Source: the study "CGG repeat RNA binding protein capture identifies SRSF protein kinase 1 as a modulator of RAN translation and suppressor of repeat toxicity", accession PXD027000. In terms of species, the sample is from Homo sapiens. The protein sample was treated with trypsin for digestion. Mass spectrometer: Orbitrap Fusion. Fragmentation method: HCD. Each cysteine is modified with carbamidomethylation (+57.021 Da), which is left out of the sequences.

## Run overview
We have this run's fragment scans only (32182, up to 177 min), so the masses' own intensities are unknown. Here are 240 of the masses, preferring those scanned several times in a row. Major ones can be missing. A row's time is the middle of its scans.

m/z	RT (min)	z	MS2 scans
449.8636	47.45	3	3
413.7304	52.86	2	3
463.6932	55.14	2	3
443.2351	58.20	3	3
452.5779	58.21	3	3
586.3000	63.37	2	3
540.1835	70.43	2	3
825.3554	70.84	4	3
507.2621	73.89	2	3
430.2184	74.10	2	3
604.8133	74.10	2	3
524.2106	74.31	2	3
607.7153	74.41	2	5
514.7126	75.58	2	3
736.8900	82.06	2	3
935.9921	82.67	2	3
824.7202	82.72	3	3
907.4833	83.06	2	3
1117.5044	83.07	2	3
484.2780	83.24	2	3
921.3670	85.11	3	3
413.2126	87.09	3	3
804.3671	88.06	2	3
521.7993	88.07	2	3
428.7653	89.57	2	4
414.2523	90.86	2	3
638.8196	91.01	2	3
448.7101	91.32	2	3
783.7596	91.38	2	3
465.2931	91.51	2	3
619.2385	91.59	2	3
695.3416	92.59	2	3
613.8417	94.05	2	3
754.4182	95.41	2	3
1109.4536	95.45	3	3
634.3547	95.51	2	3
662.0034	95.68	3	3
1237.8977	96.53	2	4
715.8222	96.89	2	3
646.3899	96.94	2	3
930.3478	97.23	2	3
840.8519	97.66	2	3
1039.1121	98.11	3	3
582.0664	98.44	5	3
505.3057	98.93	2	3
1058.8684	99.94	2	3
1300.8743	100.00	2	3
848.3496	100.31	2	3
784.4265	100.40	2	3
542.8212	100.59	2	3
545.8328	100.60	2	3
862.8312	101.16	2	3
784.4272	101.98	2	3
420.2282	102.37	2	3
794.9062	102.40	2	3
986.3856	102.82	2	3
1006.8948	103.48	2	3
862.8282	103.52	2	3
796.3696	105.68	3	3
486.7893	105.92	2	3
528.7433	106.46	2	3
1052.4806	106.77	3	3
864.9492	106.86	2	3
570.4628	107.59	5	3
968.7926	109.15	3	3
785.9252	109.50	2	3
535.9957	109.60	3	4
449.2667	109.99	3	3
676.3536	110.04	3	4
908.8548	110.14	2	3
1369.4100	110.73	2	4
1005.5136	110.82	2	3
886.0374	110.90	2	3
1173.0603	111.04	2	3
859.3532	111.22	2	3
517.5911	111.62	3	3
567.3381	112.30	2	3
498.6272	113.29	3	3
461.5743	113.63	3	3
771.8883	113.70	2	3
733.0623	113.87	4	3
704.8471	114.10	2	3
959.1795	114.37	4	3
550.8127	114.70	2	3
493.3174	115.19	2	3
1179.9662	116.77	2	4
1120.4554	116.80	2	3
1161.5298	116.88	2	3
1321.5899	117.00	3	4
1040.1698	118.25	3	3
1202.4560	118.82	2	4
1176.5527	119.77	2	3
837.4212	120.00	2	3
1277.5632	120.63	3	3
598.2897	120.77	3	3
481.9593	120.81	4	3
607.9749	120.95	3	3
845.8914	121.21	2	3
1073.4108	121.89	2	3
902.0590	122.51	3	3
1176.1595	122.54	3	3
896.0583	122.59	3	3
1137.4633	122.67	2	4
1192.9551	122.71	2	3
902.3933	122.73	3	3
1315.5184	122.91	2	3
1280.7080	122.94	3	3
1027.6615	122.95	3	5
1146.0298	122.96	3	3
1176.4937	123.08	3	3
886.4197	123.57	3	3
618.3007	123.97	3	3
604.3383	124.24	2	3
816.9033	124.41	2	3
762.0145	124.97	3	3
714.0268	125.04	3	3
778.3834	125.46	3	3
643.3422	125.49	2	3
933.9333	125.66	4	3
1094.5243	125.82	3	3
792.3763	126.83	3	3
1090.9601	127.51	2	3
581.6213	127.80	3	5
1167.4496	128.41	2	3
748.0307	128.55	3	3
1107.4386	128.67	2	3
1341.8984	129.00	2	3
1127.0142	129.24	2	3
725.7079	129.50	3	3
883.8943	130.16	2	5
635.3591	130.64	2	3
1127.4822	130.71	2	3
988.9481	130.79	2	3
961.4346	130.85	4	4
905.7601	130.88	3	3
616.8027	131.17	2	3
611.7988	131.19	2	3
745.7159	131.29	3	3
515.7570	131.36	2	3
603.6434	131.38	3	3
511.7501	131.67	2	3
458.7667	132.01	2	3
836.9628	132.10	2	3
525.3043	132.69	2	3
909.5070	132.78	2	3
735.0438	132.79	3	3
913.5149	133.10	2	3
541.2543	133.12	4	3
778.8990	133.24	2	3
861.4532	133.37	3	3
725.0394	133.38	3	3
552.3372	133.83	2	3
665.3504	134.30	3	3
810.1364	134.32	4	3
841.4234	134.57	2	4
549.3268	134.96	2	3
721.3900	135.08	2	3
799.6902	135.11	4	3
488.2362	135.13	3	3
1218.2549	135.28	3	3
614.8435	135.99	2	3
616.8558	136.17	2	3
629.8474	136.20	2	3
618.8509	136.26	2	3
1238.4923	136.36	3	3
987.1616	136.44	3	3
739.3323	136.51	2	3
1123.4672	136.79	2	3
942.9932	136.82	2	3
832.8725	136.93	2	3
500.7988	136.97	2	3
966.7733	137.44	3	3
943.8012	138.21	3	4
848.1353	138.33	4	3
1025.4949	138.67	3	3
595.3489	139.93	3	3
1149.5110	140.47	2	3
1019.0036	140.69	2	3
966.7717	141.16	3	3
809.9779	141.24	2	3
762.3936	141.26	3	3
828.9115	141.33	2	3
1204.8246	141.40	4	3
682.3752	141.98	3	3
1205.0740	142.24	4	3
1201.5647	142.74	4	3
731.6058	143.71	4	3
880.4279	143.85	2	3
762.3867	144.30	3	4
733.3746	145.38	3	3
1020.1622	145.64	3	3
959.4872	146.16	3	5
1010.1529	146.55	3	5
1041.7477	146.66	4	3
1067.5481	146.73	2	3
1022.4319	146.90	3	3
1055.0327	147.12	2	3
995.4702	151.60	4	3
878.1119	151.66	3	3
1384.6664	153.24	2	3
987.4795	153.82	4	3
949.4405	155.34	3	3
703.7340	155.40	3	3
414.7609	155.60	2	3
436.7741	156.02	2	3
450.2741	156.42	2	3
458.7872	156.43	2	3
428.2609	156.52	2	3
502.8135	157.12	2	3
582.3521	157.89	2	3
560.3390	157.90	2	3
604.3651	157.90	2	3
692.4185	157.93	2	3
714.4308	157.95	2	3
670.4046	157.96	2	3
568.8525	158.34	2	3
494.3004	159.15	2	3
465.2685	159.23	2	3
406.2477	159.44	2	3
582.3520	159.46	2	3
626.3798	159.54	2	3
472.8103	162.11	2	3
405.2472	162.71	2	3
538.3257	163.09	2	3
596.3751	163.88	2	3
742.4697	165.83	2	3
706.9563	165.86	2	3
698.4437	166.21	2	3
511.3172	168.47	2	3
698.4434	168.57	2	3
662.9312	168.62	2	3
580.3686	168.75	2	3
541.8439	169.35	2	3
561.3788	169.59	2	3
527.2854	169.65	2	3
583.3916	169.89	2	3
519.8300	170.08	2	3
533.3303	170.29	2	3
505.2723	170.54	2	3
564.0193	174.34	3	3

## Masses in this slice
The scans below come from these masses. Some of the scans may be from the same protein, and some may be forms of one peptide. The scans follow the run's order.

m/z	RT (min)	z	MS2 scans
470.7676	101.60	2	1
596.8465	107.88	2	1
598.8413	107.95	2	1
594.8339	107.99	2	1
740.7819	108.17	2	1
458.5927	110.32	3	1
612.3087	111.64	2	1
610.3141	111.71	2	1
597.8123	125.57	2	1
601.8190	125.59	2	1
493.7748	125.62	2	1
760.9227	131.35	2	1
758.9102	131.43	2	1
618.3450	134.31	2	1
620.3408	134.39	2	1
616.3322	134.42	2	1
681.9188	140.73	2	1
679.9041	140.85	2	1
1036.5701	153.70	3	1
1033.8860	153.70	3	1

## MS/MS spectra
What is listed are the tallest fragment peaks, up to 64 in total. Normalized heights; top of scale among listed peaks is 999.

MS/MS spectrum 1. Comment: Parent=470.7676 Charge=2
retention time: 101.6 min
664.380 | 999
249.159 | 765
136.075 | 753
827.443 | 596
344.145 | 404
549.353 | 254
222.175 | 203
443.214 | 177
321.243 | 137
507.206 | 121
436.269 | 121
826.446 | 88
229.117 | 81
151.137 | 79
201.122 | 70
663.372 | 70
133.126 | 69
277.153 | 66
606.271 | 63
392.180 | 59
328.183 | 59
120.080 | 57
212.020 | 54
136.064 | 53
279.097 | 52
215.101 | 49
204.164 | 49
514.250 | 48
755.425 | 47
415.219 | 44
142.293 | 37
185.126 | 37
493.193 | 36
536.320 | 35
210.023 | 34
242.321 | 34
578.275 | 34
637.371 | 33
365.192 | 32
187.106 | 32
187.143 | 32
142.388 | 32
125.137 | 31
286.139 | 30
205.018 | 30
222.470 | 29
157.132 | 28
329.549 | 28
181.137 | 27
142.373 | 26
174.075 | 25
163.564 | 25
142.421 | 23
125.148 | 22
Ions assigned: 133.126 is y1-H2O | 136.075 is immonium Y | 151.137 is y1 | 187.106 is DV-CO internal | 201.122 is DI-CO internal | 204.164 is y2-H2O | 215.101 is DV internal | 222.175 is y2 | 229.117 is DI internal | 249.159 is a2 | 277.153 is b2 | 279.097 is YD internal | 286.139 is DVA internal | 321.243 is y3 | 344.145 is DID internal | 392.180 is b3 | 436.269 is y4 | 443.214 is DIDV internal | 507.206 is YDID internal | 549.353 is y5 | 664.380 is y6 | 827.443 is y7
Leading candidate: LYDIDVAK(+4.03)
How sure: very high
Next best: -
Source protein: Large ribosomal subunit protein uL23 (RPL23A, P62750)

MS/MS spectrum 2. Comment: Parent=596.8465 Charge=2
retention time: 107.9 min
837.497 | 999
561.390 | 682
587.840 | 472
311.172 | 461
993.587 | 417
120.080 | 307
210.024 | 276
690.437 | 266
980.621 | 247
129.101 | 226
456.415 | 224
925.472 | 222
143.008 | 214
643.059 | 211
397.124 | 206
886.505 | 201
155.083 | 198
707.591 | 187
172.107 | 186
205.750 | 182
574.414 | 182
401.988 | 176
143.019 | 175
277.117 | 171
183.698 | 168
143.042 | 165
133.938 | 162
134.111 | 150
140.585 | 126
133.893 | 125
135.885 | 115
Ions assigned: 120.080 is immonium F | 134.111 is y1-NH3 | 172.107 is a2 | 277.117 is FE internal | 561.390 is y5 | 587.840 is p-H2O 2+ | 690.437 is y6 | 837.497 is y7 | 925.472 is b9-H2O | 993.587 is y9
Leading candidate: QAGVFEPTIVK(+4.03)
How sure: high
Next best: -
Source protein: T-complex protein 1 subunit alpha (TCP1, P17987)

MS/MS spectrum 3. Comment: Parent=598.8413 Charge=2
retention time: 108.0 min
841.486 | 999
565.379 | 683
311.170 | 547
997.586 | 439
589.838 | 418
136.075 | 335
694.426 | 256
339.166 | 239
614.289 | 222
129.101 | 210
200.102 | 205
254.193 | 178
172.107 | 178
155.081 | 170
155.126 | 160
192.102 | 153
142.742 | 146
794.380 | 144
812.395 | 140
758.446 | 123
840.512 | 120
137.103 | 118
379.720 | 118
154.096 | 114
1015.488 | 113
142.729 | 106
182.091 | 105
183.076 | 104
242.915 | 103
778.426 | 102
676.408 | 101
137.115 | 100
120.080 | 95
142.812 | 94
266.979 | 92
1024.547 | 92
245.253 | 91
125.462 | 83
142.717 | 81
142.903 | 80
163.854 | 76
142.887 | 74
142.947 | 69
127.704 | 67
Compared with scan 2, this peptide measures about 3.99 Da heavier. Shifted by that mass: that scan's y5 to 565.379, y6 to 694.426, y7 to 841.486, y9 to 997.586.
Ions assigned: 120.080 is immonium F | 137.115 is y1-H2O | 155.126 is y1 | 172.107 is a2 | 182.091 is b2-H2O | 183.076 is b2-NH3 | 200.102 is b2 | 254.193 is y2 | 339.166 is b4-NH3 | 565.379 is y5 | 589.838 is p-H2O 2+ | 614.289 is b6-H2O | 676.408 is y6-H2O | 694.426 is y6 | 812.395 is b8-H2O | 841.486 is y7 | 997.586 is y9 | 1024.547 is b10-H2O
Leading candidate: QAGVFEPTIVK(+8.01)
How sure: very high
Next best: -
Source protein: T-complex protein 1 subunit alpha (TCP1, P17987)

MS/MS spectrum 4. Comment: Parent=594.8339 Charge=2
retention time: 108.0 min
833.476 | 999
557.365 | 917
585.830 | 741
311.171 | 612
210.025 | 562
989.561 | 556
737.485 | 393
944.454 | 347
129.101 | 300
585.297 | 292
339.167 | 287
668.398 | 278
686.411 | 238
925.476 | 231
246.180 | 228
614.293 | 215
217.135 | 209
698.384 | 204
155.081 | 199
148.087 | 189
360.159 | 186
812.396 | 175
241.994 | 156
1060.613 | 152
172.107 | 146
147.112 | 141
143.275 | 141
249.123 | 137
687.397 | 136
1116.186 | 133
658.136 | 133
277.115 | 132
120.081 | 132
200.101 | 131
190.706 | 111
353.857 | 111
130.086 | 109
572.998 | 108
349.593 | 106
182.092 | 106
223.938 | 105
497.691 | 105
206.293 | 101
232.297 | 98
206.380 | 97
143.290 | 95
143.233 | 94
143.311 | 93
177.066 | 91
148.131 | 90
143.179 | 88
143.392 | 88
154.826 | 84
Against scan 2, the neutral mass is about 4.03 Da lighter. Shifted by that mass: that scan's y5 to 557.365, y6 to 686.411, y7 to 833.476, y9 to 989.561.
Ions assigned: 120.081 is immonium F | 129.101 is y1-H2O | 130.086 is y1-NH3 | 147.112 is y1 | 172.107 is a2 | 182.092 is b2-H2O | 200.101 is b2 | 246.180 is y2 | 249.123 is FE-CO internal | 277.115 is FE internal | 339.167 is b4-NH3 | 557.365 is y5 | 585.830 is p-H2O 2+ | 614.293 is b6-H2O | 668.398 is y6-H2O | 686.411 is y6 | 812.396 is b8-H2O | 833.476 is y7 | 925.476 is b9-H2O | 989.561 is y9 | 1060.613 is y10
Leading candidate: QAGVFEPTIVK
How sure: very high
Next best: -
Source protein: T-complex protein 1 subunit alpha (TCP1, P17987)

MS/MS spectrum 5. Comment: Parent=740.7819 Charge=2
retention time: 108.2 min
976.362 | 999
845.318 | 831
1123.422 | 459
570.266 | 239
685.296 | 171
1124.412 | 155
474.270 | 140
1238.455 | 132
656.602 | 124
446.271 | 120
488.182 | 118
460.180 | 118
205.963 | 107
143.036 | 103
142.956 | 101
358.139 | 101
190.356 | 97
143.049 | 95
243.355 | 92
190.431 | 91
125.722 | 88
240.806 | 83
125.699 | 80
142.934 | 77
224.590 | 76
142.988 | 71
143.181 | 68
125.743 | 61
Ions assigned: 358.139 is b4 | 488.182 is b5-NH3 | 570.266 is y4 | 685.296 is y5 | 845.318 is y6 | 976.362 is y7 | 1123.422 is y8 | 1238.455 is y9
Leading candidate: GANDFMCDEMER(+6.02)
How sure: very high
Next best: -
Source protein: T-complex protein 1 subunit alpha (TCP1, P17987)

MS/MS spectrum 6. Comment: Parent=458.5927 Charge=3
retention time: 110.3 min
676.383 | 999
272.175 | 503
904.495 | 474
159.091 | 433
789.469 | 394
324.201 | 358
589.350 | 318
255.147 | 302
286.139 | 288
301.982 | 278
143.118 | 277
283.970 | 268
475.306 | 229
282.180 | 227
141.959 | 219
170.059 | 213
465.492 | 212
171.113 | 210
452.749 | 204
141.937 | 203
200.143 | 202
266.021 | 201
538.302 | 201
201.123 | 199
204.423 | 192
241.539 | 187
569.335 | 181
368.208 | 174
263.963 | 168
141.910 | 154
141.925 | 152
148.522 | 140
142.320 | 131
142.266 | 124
Ions assigned: 143.118 is IG-CO internal | 159.091 is immonium W | 171.113 is IG internal | 201.123 is LS internal | 272.175 is a2 | 282.180 is y2 | 286.139 is GLD internal | 452.749 is y8 2+ | 475.306 is y4 | 589.350 is y5 | 676.383 is y6 | 789.469 is y7 | 904.495 is y8
Leading candidate: WIGLDLSNGK(+8.01)PR(+10.01)
How sure: very high
Next best: -
Source protein: T-complex protein 1 subunit alpha (TCP1, P17987)

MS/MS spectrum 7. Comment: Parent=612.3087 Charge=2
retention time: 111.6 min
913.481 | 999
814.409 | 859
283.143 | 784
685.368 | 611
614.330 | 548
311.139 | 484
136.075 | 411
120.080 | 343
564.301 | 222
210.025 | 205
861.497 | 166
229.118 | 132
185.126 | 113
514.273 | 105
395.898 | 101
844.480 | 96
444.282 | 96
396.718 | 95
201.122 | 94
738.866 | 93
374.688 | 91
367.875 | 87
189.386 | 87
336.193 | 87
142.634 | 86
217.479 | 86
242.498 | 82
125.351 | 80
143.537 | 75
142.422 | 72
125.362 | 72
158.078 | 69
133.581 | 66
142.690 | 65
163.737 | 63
Ions assigned: 120.080 is immonium F | 136.075 is immonium Y | 185.126 is y1 | 201.122 is VE-CO internal | 229.118 is VE internal | 283.143 is a2 | 311.139 is b2 | 614.330 is y6 | 685.368 is y7 | 814.409 is y8 | 913.481 is y9
Leading candidate: YFVEAGAMAVR(+10.01)
How sure: very high
Next best: -
Source protein: T-complex protein 1 subunit alpha (TCP1, P17987)

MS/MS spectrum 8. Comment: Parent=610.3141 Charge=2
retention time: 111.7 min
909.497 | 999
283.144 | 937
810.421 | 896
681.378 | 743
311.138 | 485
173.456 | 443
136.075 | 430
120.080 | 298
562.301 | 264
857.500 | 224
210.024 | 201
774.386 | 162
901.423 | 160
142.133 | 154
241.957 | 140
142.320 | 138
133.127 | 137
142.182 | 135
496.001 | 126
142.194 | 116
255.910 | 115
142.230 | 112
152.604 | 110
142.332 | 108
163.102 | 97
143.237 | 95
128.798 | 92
Relative to scan 7, the neutral mass is about 3.99 Da lighter. The peaks in common include that scan's b2. Shifted by that mass: that scan's y7 to 681.378, y8 to 810.421, y9 to 909.497.
Ions assigned: 120.080 is immonium F | 136.075 is immonium Y | 283.144 is a2 | 311.138 is b2 | 681.378 is y7 | 810.421 is y8 | 909.497 is y9
Leading candidate: YFVEAGAMAVR(+6.02)
How sure: moderate
Next best: -
Source protein: T-complex protein 1 subunit alpha (TCP1, P17987), if the peptide is right

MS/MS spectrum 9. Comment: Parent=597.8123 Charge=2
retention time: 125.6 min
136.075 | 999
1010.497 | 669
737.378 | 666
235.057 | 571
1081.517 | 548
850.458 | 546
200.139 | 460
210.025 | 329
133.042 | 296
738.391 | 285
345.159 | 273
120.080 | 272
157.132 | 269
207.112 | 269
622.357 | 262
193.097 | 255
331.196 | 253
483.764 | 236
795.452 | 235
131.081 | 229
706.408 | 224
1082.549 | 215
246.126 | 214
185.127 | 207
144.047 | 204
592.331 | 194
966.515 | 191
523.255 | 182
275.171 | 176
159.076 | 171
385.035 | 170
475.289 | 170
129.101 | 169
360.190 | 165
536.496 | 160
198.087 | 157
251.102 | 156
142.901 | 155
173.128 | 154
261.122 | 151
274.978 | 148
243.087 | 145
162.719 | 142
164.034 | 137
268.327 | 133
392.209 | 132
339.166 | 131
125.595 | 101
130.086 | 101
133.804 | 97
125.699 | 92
Ions assigned: 120.080 is immonium F | 129.101 is y1-H2O | 130.086 is y1-NH3 | 133.042 is immonium C(cam) | 157.132 is a2 | 185.127 is b2 | 275.171 is y2 | 345.159 is b3 | 360.190 is y6-H2O 2+ | 475.289 is y4 | 622.357 is y5 | 737.378 is y6 | 850.458 is y7 | 1010.497 is y8 | 1081.517 is y9
Leading candidate: IACLDFSLQK
How sure: very high
Next best: -
Source protein: T-complex protein 1 subunit alpha (TCP1, P17987)

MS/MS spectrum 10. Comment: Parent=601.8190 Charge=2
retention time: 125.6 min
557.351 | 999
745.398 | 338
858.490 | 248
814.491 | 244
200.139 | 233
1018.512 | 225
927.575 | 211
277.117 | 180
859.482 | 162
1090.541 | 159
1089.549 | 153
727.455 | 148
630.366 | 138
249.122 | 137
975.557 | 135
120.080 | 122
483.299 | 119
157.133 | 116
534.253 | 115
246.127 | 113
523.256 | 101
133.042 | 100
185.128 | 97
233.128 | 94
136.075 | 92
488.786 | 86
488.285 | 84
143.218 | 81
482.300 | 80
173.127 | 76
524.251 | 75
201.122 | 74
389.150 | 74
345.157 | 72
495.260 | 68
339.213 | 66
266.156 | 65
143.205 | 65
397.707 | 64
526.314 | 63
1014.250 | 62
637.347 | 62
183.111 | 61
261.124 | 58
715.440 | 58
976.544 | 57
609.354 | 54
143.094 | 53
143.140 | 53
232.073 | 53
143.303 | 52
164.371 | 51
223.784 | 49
Relative to scan 9, the neutral mass is about 8.01 Da heavier. The peaks in common include that scan's b2 and b3. Moved by the same mass: that scan's y4 to 483.299, y5 to 630.366, y6 to 745.398, y7 to 858.490, y8 to 1018.512.
Ions assigned: 120.080 is immonium F | 133.042 is immonium C(cam) | 157.133 is a2 | 185.128 is b2 | 266.156 is y2-NH3 | 345.157 is b3 | 389.150 is CLD internal | 483.299 is y4 | 630.366 is y5 | 745.398 is y6 | 858.490 is y7 | 1018.512 is y8 | 1089.549 is y9
Leading candidate: IACLDFSLQK(+8.01)
How sure: very high
Next best: -
Source protein: T-complex protein 1 subunit alpha (TCP1, P17987)

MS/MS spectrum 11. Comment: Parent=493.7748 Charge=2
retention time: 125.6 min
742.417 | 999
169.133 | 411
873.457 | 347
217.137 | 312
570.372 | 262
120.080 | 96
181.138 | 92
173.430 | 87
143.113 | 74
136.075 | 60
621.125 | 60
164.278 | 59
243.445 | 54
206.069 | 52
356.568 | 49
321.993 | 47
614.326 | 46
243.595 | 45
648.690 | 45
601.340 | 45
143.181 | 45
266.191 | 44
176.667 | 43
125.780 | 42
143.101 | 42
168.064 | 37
Ions assigned: 136.075 is immonium Y | 181.138 is y1 | 217.137 is a2 | 570.372 is y4 | 742.417 is y6 | 873.457 is y7
Leading candidate: LMGDYLLR(+6.02)
How sure: very high
Next best: -
Source protein: Protein ZNRD2 (ZNRD2, O60232)

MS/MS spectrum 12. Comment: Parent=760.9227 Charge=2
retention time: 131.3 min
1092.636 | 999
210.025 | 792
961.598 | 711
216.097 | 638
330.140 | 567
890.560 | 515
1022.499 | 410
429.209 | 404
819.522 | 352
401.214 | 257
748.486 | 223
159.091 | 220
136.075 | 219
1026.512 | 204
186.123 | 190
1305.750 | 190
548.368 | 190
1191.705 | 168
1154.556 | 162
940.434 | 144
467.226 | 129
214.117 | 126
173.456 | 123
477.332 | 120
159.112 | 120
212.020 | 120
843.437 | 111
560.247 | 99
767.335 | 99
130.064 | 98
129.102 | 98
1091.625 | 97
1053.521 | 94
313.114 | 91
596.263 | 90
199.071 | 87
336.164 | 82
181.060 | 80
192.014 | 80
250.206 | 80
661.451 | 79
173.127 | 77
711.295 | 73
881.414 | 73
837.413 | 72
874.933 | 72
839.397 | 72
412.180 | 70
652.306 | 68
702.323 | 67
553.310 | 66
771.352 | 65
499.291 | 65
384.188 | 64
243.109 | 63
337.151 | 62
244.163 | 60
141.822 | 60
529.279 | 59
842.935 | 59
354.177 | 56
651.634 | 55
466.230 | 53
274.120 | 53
Ions assigned: 186.123 is NV-CO internal | 199.071 is b2-NH3 | 214.117 is NV internal | 216.097 is b2 | 243.109 is QN internal | 250.206 is y2 | 274.120 is MAA internal | 313.114 is b3-NH3 | 330.140 is b3 | 401.214 is a4 | 412.180 is b4-NH3 | 429.209 is b4 | 477.332 is y4 | 548.368 is y5 | 560.247 is b5 | 661.451 is y6 | 702.323 is b7 | 748.486 is y7 | 819.522 is y8 | 890.560 is y9 | 961.598 is y10 | 1092.636 is y11 | 1191.705 is y12 | 1305.750 is y13
Leading candidate: SQNVMAAASIANIVK(+4.03)
How sure: very high
Next best: -
Source protein: T-complex protein 1 subunit alpha (TCP1, P17987)

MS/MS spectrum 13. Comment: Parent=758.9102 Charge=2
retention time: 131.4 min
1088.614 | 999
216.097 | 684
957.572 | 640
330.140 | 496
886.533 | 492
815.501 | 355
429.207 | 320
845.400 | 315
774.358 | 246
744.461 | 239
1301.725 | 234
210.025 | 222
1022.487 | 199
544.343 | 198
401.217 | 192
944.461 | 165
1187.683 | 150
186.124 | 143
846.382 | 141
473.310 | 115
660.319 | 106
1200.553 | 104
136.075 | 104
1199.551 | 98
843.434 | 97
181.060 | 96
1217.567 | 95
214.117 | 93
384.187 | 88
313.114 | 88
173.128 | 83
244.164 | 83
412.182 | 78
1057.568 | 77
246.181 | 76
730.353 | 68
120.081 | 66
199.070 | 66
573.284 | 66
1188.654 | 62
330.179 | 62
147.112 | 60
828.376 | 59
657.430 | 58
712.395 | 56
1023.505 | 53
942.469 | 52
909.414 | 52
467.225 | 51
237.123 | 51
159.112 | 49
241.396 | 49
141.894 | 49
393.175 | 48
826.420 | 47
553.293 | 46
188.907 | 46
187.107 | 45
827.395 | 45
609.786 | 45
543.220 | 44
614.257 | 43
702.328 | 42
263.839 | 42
Compared with scan 12, this peptide measures about 4.02 Da lighter. The peaks in common include that scan's b2, b3, b4 and b7. Moved by the same mass: scan 12's y2 to 246.181, y4 to 473.310, y5 to 544.343, y6 to 657.430, y7 to 744.461.
Ions assigned: 147.112 is y1 | 186.124 is NV-CO internal | 199.070 is b2-NH3 | 214.117 is NV internal | 216.097 is b2 | 246.181 is y2 | 313.114 is b3-NH3 | 330.140 is b3 | 401.217 is a4 | 412.182 is b4-NH3 | 429.207 is b4 | 473.310 is y4 | 543.220 is b5-NH3 | 544.343 is y5 | 614.257 is b6-NH3 | 657.430 is y6 | 702.328 is b7 | 744.461 is y7 | 815.501 is y8 | 886.533 is y9 | 957.572 is y10 | 1088.614 is y11 | 1187.683 is y12 | 1301.725 is y13
Leading candidate: SQNVMAAASIANIVK
How sure: very high
Next best: -
Source protein: T-complex protein 1 subunit alpha (TCP1, P17987)

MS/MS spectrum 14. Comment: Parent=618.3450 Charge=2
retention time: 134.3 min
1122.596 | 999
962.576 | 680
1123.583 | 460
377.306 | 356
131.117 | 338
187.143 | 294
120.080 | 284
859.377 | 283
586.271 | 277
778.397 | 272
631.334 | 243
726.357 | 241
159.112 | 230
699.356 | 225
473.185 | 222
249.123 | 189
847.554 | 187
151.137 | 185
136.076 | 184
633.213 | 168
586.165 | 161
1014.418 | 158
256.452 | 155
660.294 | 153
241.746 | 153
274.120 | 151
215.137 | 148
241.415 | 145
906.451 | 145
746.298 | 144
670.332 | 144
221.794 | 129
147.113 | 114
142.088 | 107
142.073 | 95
Ions assigned: 151.137 is y1 | 274.120 is b2 | 377.306 is y3 | 473.185 is DDEL internal | 633.213 is b5 | 746.298 is b6 | 847.554 is y7 | 859.377 is b7 | 962.576 is y8 | 1122.596 is y9
Leading candidate: ICDDELILIK(+4.03)
How sure: very high
Next best: -
Source protein: T-complex protein 1 subunit alpha (TCP1, P17987)

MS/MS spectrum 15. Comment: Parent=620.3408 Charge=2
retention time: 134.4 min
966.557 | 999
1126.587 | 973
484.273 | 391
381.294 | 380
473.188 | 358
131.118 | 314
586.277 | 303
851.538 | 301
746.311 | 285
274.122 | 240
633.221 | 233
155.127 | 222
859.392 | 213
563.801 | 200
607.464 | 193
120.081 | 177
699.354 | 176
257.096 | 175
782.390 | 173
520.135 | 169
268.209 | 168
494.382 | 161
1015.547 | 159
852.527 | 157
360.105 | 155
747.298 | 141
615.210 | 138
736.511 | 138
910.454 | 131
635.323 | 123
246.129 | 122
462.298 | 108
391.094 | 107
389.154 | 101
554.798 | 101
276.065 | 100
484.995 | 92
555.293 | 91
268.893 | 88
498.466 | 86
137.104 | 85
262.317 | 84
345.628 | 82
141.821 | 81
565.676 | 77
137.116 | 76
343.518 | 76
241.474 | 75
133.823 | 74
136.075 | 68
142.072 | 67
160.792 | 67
Compared with scan 14, this peptide measures about 3.99 Da heavier. Recurring here: that scan's b2, b5, b6 and b7. Shifted by that mass: scan 14's y1 to 155.127, y3 to 381.294, y7 to 851.538, y8 to 966.557, y9 to 1126.587.
Ions assigned: 137.116 is y1-H2O | 155.127 is y1 | 246.129 is a2 | 268.209 is y2 | 274.122 is b2 | 276.065 is CD internal | 360.105 is DDE internal | 381.294 is y3 | 389.154 is b3 | 391.094 is CDD internal | 473.188 is DDEL internal | 494.382 is y4 | 520.135 is CDDE internal | 554.798 is y9-H2O 2+ | 555.293 is y9-NH3 2+ | 563.801 is y9 2+ | 607.464 is y5 | 615.210 is b5-H2O | 633.221 is b5 | 736.511 is y6 | 746.311 is b6 | 851.538 is y7 | 859.392 is b7 | 966.557 is y8 | 1126.587 is y9
Leading candidate: ICDDELILIK(+8.01)
How sure: very high
Next best: -
Source protein: T-complex protein 1 subunit alpha (TCP1, P17987)

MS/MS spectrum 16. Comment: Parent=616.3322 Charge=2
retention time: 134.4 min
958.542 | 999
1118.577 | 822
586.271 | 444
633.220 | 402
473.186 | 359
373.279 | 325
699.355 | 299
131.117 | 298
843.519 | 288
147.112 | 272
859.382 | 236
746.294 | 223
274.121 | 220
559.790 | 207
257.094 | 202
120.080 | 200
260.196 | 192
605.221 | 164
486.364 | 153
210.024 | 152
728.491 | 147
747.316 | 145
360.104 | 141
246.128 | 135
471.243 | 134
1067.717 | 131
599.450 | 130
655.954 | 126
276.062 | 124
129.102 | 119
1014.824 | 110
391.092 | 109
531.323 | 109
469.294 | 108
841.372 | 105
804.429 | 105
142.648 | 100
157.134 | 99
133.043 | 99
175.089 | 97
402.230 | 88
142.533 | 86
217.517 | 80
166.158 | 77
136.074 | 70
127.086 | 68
Relative to scan 14, this peptide measures about 4.03 Da lighter. Recurring here: that scan's b2, b5, b6 and b7. Moved by the same mass: that scan's y1 to 147.112, y3 to 373.279, y7 to 843.519, y8 to 958.542, y9 to 1118.577.
Ions assigned: 129.102 is y1-H2O | 133.043 is immonium C(cam) | 147.112 is y1 | 246.128 is a2 | 260.196 is y2 | 274.121 is b2 | 276.062 is CD internal | 360.104 is DDE internal | 373.279 is y3 | 391.092 is CDD internal | 471.243 is DELI internal | 473.186 is DDEL internal | 486.364 is y4 | 559.790 is y9 2+ | 599.450 is y5 | 605.221 is a5 | 633.220 is b5 | 728.491 is y6 | 746.294 is b6 | 841.372 is b7-H2O | 843.519 is y7 | 859.382 is b7 | 958.542 is y8 | 1118.577 is y9
Leading candidate: ICDDELILIK
How sure: very high
Next best: -
Source protein: T-complex protein 1 subunit alpha (TCP1, P17987)

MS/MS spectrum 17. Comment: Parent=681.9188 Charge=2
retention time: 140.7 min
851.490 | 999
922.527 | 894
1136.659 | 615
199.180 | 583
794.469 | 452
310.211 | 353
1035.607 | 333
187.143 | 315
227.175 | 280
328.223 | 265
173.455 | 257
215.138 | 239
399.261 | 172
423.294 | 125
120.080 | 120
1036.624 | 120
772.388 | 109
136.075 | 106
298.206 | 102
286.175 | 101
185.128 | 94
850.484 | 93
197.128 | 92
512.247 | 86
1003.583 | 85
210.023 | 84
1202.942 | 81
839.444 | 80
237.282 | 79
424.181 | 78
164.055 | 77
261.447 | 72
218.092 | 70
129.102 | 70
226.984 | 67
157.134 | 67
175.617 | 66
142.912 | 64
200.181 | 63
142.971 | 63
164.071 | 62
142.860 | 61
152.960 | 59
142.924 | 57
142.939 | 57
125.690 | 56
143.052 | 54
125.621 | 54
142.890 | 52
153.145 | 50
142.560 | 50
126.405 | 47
Ions assigned: 120.080 is immonium F | 157.134 is LA-CO internal | 185.128 is LA internal | 187.143 is IT-CO internal | 197.128 is IT-H2O internal | 199.180 is a2 | 200.181 is a2 iso1 | 215.138 is IT internal | 227.175 is b2 | 286.175 is TLA internal | 298.206 is y2 | 310.211 is b3-H2O | 328.223 is b3 | 399.261 is ITLA internal | 423.294 is b4-H2O | 794.469 is y7 | 851.490 is y8 | 922.527 is y9 | 1035.607 is y10 | 1136.659 is y11
Leading candidate: IITLAGPTNAIFK(+4.03)
How sure: very high
Next best: -
Source protein: Poly(rC)-binding protein 2 (PCBP2, Q15366)

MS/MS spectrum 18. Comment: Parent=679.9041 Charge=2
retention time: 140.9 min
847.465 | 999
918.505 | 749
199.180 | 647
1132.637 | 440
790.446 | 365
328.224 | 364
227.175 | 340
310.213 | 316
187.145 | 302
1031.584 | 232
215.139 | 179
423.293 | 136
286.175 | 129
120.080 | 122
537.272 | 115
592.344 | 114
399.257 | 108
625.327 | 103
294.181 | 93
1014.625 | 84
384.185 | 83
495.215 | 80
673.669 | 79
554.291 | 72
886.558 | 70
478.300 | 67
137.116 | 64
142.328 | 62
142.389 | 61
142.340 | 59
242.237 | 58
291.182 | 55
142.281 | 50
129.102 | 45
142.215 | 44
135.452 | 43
Compared with scan 17, this peptide measures about 4.03 Da lighter. Recurring here: scan 17's b2 and b3. Moved by the same mass: that scan's y2 to 294.181, y7 to 790.446, y8 to 847.465, y9 to 918.505, y10 to 1031.584.
Ions assigned: 120.080 is immonium F | 129.102 is y1-H2O | 187.145 is IT-CO internal | 199.180 is a2 | 215.139 is IT internal | 227.175 is b2 | 286.175 is TLA internal | 294.181 is y2 | 310.213 is b3-H2O | 328.224 is b3 | 384.185 is PTNA internal | 399.257 is ITLA internal | 423.293 is b4-H2O | 478.300 is y4 | 592.344 is y5 | 790.446 is y7 | 847.465 is y8 | 918.505 is y9 | 1031.584 is y10 | 1132.637 is y11
Leading candidate: IITLAGPTNAIFK
How sure: very high
Next best: -
Source protein: Poly(rC)-binding protein 2 (PCBP2, Q15366)

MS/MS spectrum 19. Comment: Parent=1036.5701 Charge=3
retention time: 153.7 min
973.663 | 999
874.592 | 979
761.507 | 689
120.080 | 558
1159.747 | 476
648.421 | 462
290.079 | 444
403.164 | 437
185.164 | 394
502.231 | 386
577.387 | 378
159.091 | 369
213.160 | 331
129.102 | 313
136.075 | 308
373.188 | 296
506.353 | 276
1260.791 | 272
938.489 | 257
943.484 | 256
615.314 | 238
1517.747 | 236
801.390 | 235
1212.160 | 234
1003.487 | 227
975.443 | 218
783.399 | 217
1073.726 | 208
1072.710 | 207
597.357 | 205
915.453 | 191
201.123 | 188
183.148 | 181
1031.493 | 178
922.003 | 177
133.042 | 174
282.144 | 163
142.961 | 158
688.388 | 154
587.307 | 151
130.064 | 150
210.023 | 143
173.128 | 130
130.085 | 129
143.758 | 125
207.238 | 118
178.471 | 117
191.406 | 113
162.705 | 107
Ions assigned: 133.042 is immonium C(cam) | 185.164 is a2 | 213.160 is b2 | 290.079 is CE internal | 373.188 is b3 | 403.164 is LCE internal | 502.231 is b4 | 506.353 is y4 | 577.387 is y5 | 615.314 is b5 | 648.421 is y6 | 761.507 is y7 | 801.390 is b7 | 874.592 is y8 | 915.453 is b17-H2O 2+ | 973.663 is y9 | 1072.710 is y10 | 1159.747 is y11 | 1260.791 is y12
Leading candidate: VLCELADLQDK(+4.03)EVGDGTTSVVIIAAELLK(+4.03)
How sure: very high
Next best: -
Source protein: T-complex protein 1 subunit alpha (TCP1, P17987)

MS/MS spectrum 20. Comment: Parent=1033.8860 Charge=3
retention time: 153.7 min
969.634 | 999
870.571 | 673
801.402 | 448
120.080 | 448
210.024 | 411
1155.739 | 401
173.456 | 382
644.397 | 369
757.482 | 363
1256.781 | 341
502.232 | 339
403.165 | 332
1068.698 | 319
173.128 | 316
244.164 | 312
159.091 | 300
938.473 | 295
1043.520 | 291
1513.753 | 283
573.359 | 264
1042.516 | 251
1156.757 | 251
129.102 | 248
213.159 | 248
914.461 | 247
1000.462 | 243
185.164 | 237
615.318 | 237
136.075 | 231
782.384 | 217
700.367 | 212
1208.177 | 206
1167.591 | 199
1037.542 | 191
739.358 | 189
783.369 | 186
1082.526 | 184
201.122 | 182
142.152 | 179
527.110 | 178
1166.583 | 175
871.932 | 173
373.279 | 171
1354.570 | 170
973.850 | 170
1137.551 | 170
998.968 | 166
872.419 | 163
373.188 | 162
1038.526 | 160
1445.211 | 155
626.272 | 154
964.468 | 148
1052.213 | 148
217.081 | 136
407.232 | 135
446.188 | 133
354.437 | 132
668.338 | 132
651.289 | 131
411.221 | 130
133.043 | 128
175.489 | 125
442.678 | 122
Relative to scan 19, the neutral mass is about 8.05 Da lighter. The peaks in common include that scan's b2, b3, b4 and b5.
Ions assigned: 129.102 is y1-H2O | 133.043 is immonium C(cam) | 185.164 is a2 | 213.159 is b2 | 373.188 is b3 | 373.279 is y3 | 403.165 is LCE internal | 502.232 is b4 | 573.359 is y5 | 615.318 is b5 | 644.397 is y6 | 668.338 is b6-H2O | 757.482 is y7 | 783.369 is b7-H2O | 870.571 is y8 | 914.461 is b8 | 969.634 is y9 | 1042.516 is b9 | 1043.520 is b9 iso1 | 1068.698 is y10 | 1155.739 is y11 | 1256.781 is y12 | 1513.753 is b13
Leading candidate: VLCELADLQDKEVGDGTTSVVIIAAELLK
How sure: very high
Next best: -
Source protein: T-complex protein 1 subunit alpha (TCP1, P17987)

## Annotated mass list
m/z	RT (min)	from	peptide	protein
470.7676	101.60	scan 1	LYDIDVAK(+4.03)	RPL23A
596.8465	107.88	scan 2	QAGVFEPTIVK(+4.03)	TCP1
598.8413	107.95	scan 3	QAGVFEPTIVK(+8.01)	TCP1
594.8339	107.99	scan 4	QAGVFEPTIVK	TCP1
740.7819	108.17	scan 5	GANDFMCDEMER(+6.02)	TCP1
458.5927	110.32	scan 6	WIGLDLSNGK(+8.01)PR(+10.01)	TCP1
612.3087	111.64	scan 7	YFVEAGAMAVR(+10.01)	TCP1
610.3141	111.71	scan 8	YFVEAGAMAVR(+6.02) (uncertain)	TCP1, if the peptide is right
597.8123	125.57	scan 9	IACLDFSLQK	TCP1
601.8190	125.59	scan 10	IACLDFSLQK(+8.01)	TCP1
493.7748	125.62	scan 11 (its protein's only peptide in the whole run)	LMGDYLLR(+6.02)	ZNRD2 (rests on one peptide)
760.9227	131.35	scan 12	SQNVMAAASIANIVK(+4.03)	TCP1
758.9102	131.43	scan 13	SQNVMAAASIANIVK	TCP1
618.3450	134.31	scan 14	ICDDELILIK(+4.03)	TCP1
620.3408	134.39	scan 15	ICDDELILIK(+8.01)	TCP1
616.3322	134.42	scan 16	ICDDELILIK	TCP1
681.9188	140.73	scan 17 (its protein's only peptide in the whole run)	IITLAGPTNAIFK(+4.03)	PCBP2 (rests on one peptide)
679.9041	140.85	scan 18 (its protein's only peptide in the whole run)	IITLAGPTNAIFK	PCBP2 (rests on one peptide)
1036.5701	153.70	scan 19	VLCELADLQDK(+4.03)EVGDGTTSVVIIAAELLK(+4.03)	TCP1
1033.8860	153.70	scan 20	VLCELADLQDKEVGDGTTSVVIIAAELLK	TCP1

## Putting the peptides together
- Scans 2, 3, 4, 5, 6, 7, 9, 10, 12, 13, 14, 15, 16, 19 and 20: 8 peptides of T-complex protein 1 subunit alpha (TCP1, P17987). These scans cover residues 19-33, 74-102, 234-243, 299-309, 356-365, 379-390, 485-496 and 500-510 of its 556 residues. Scan 8 may belong here too.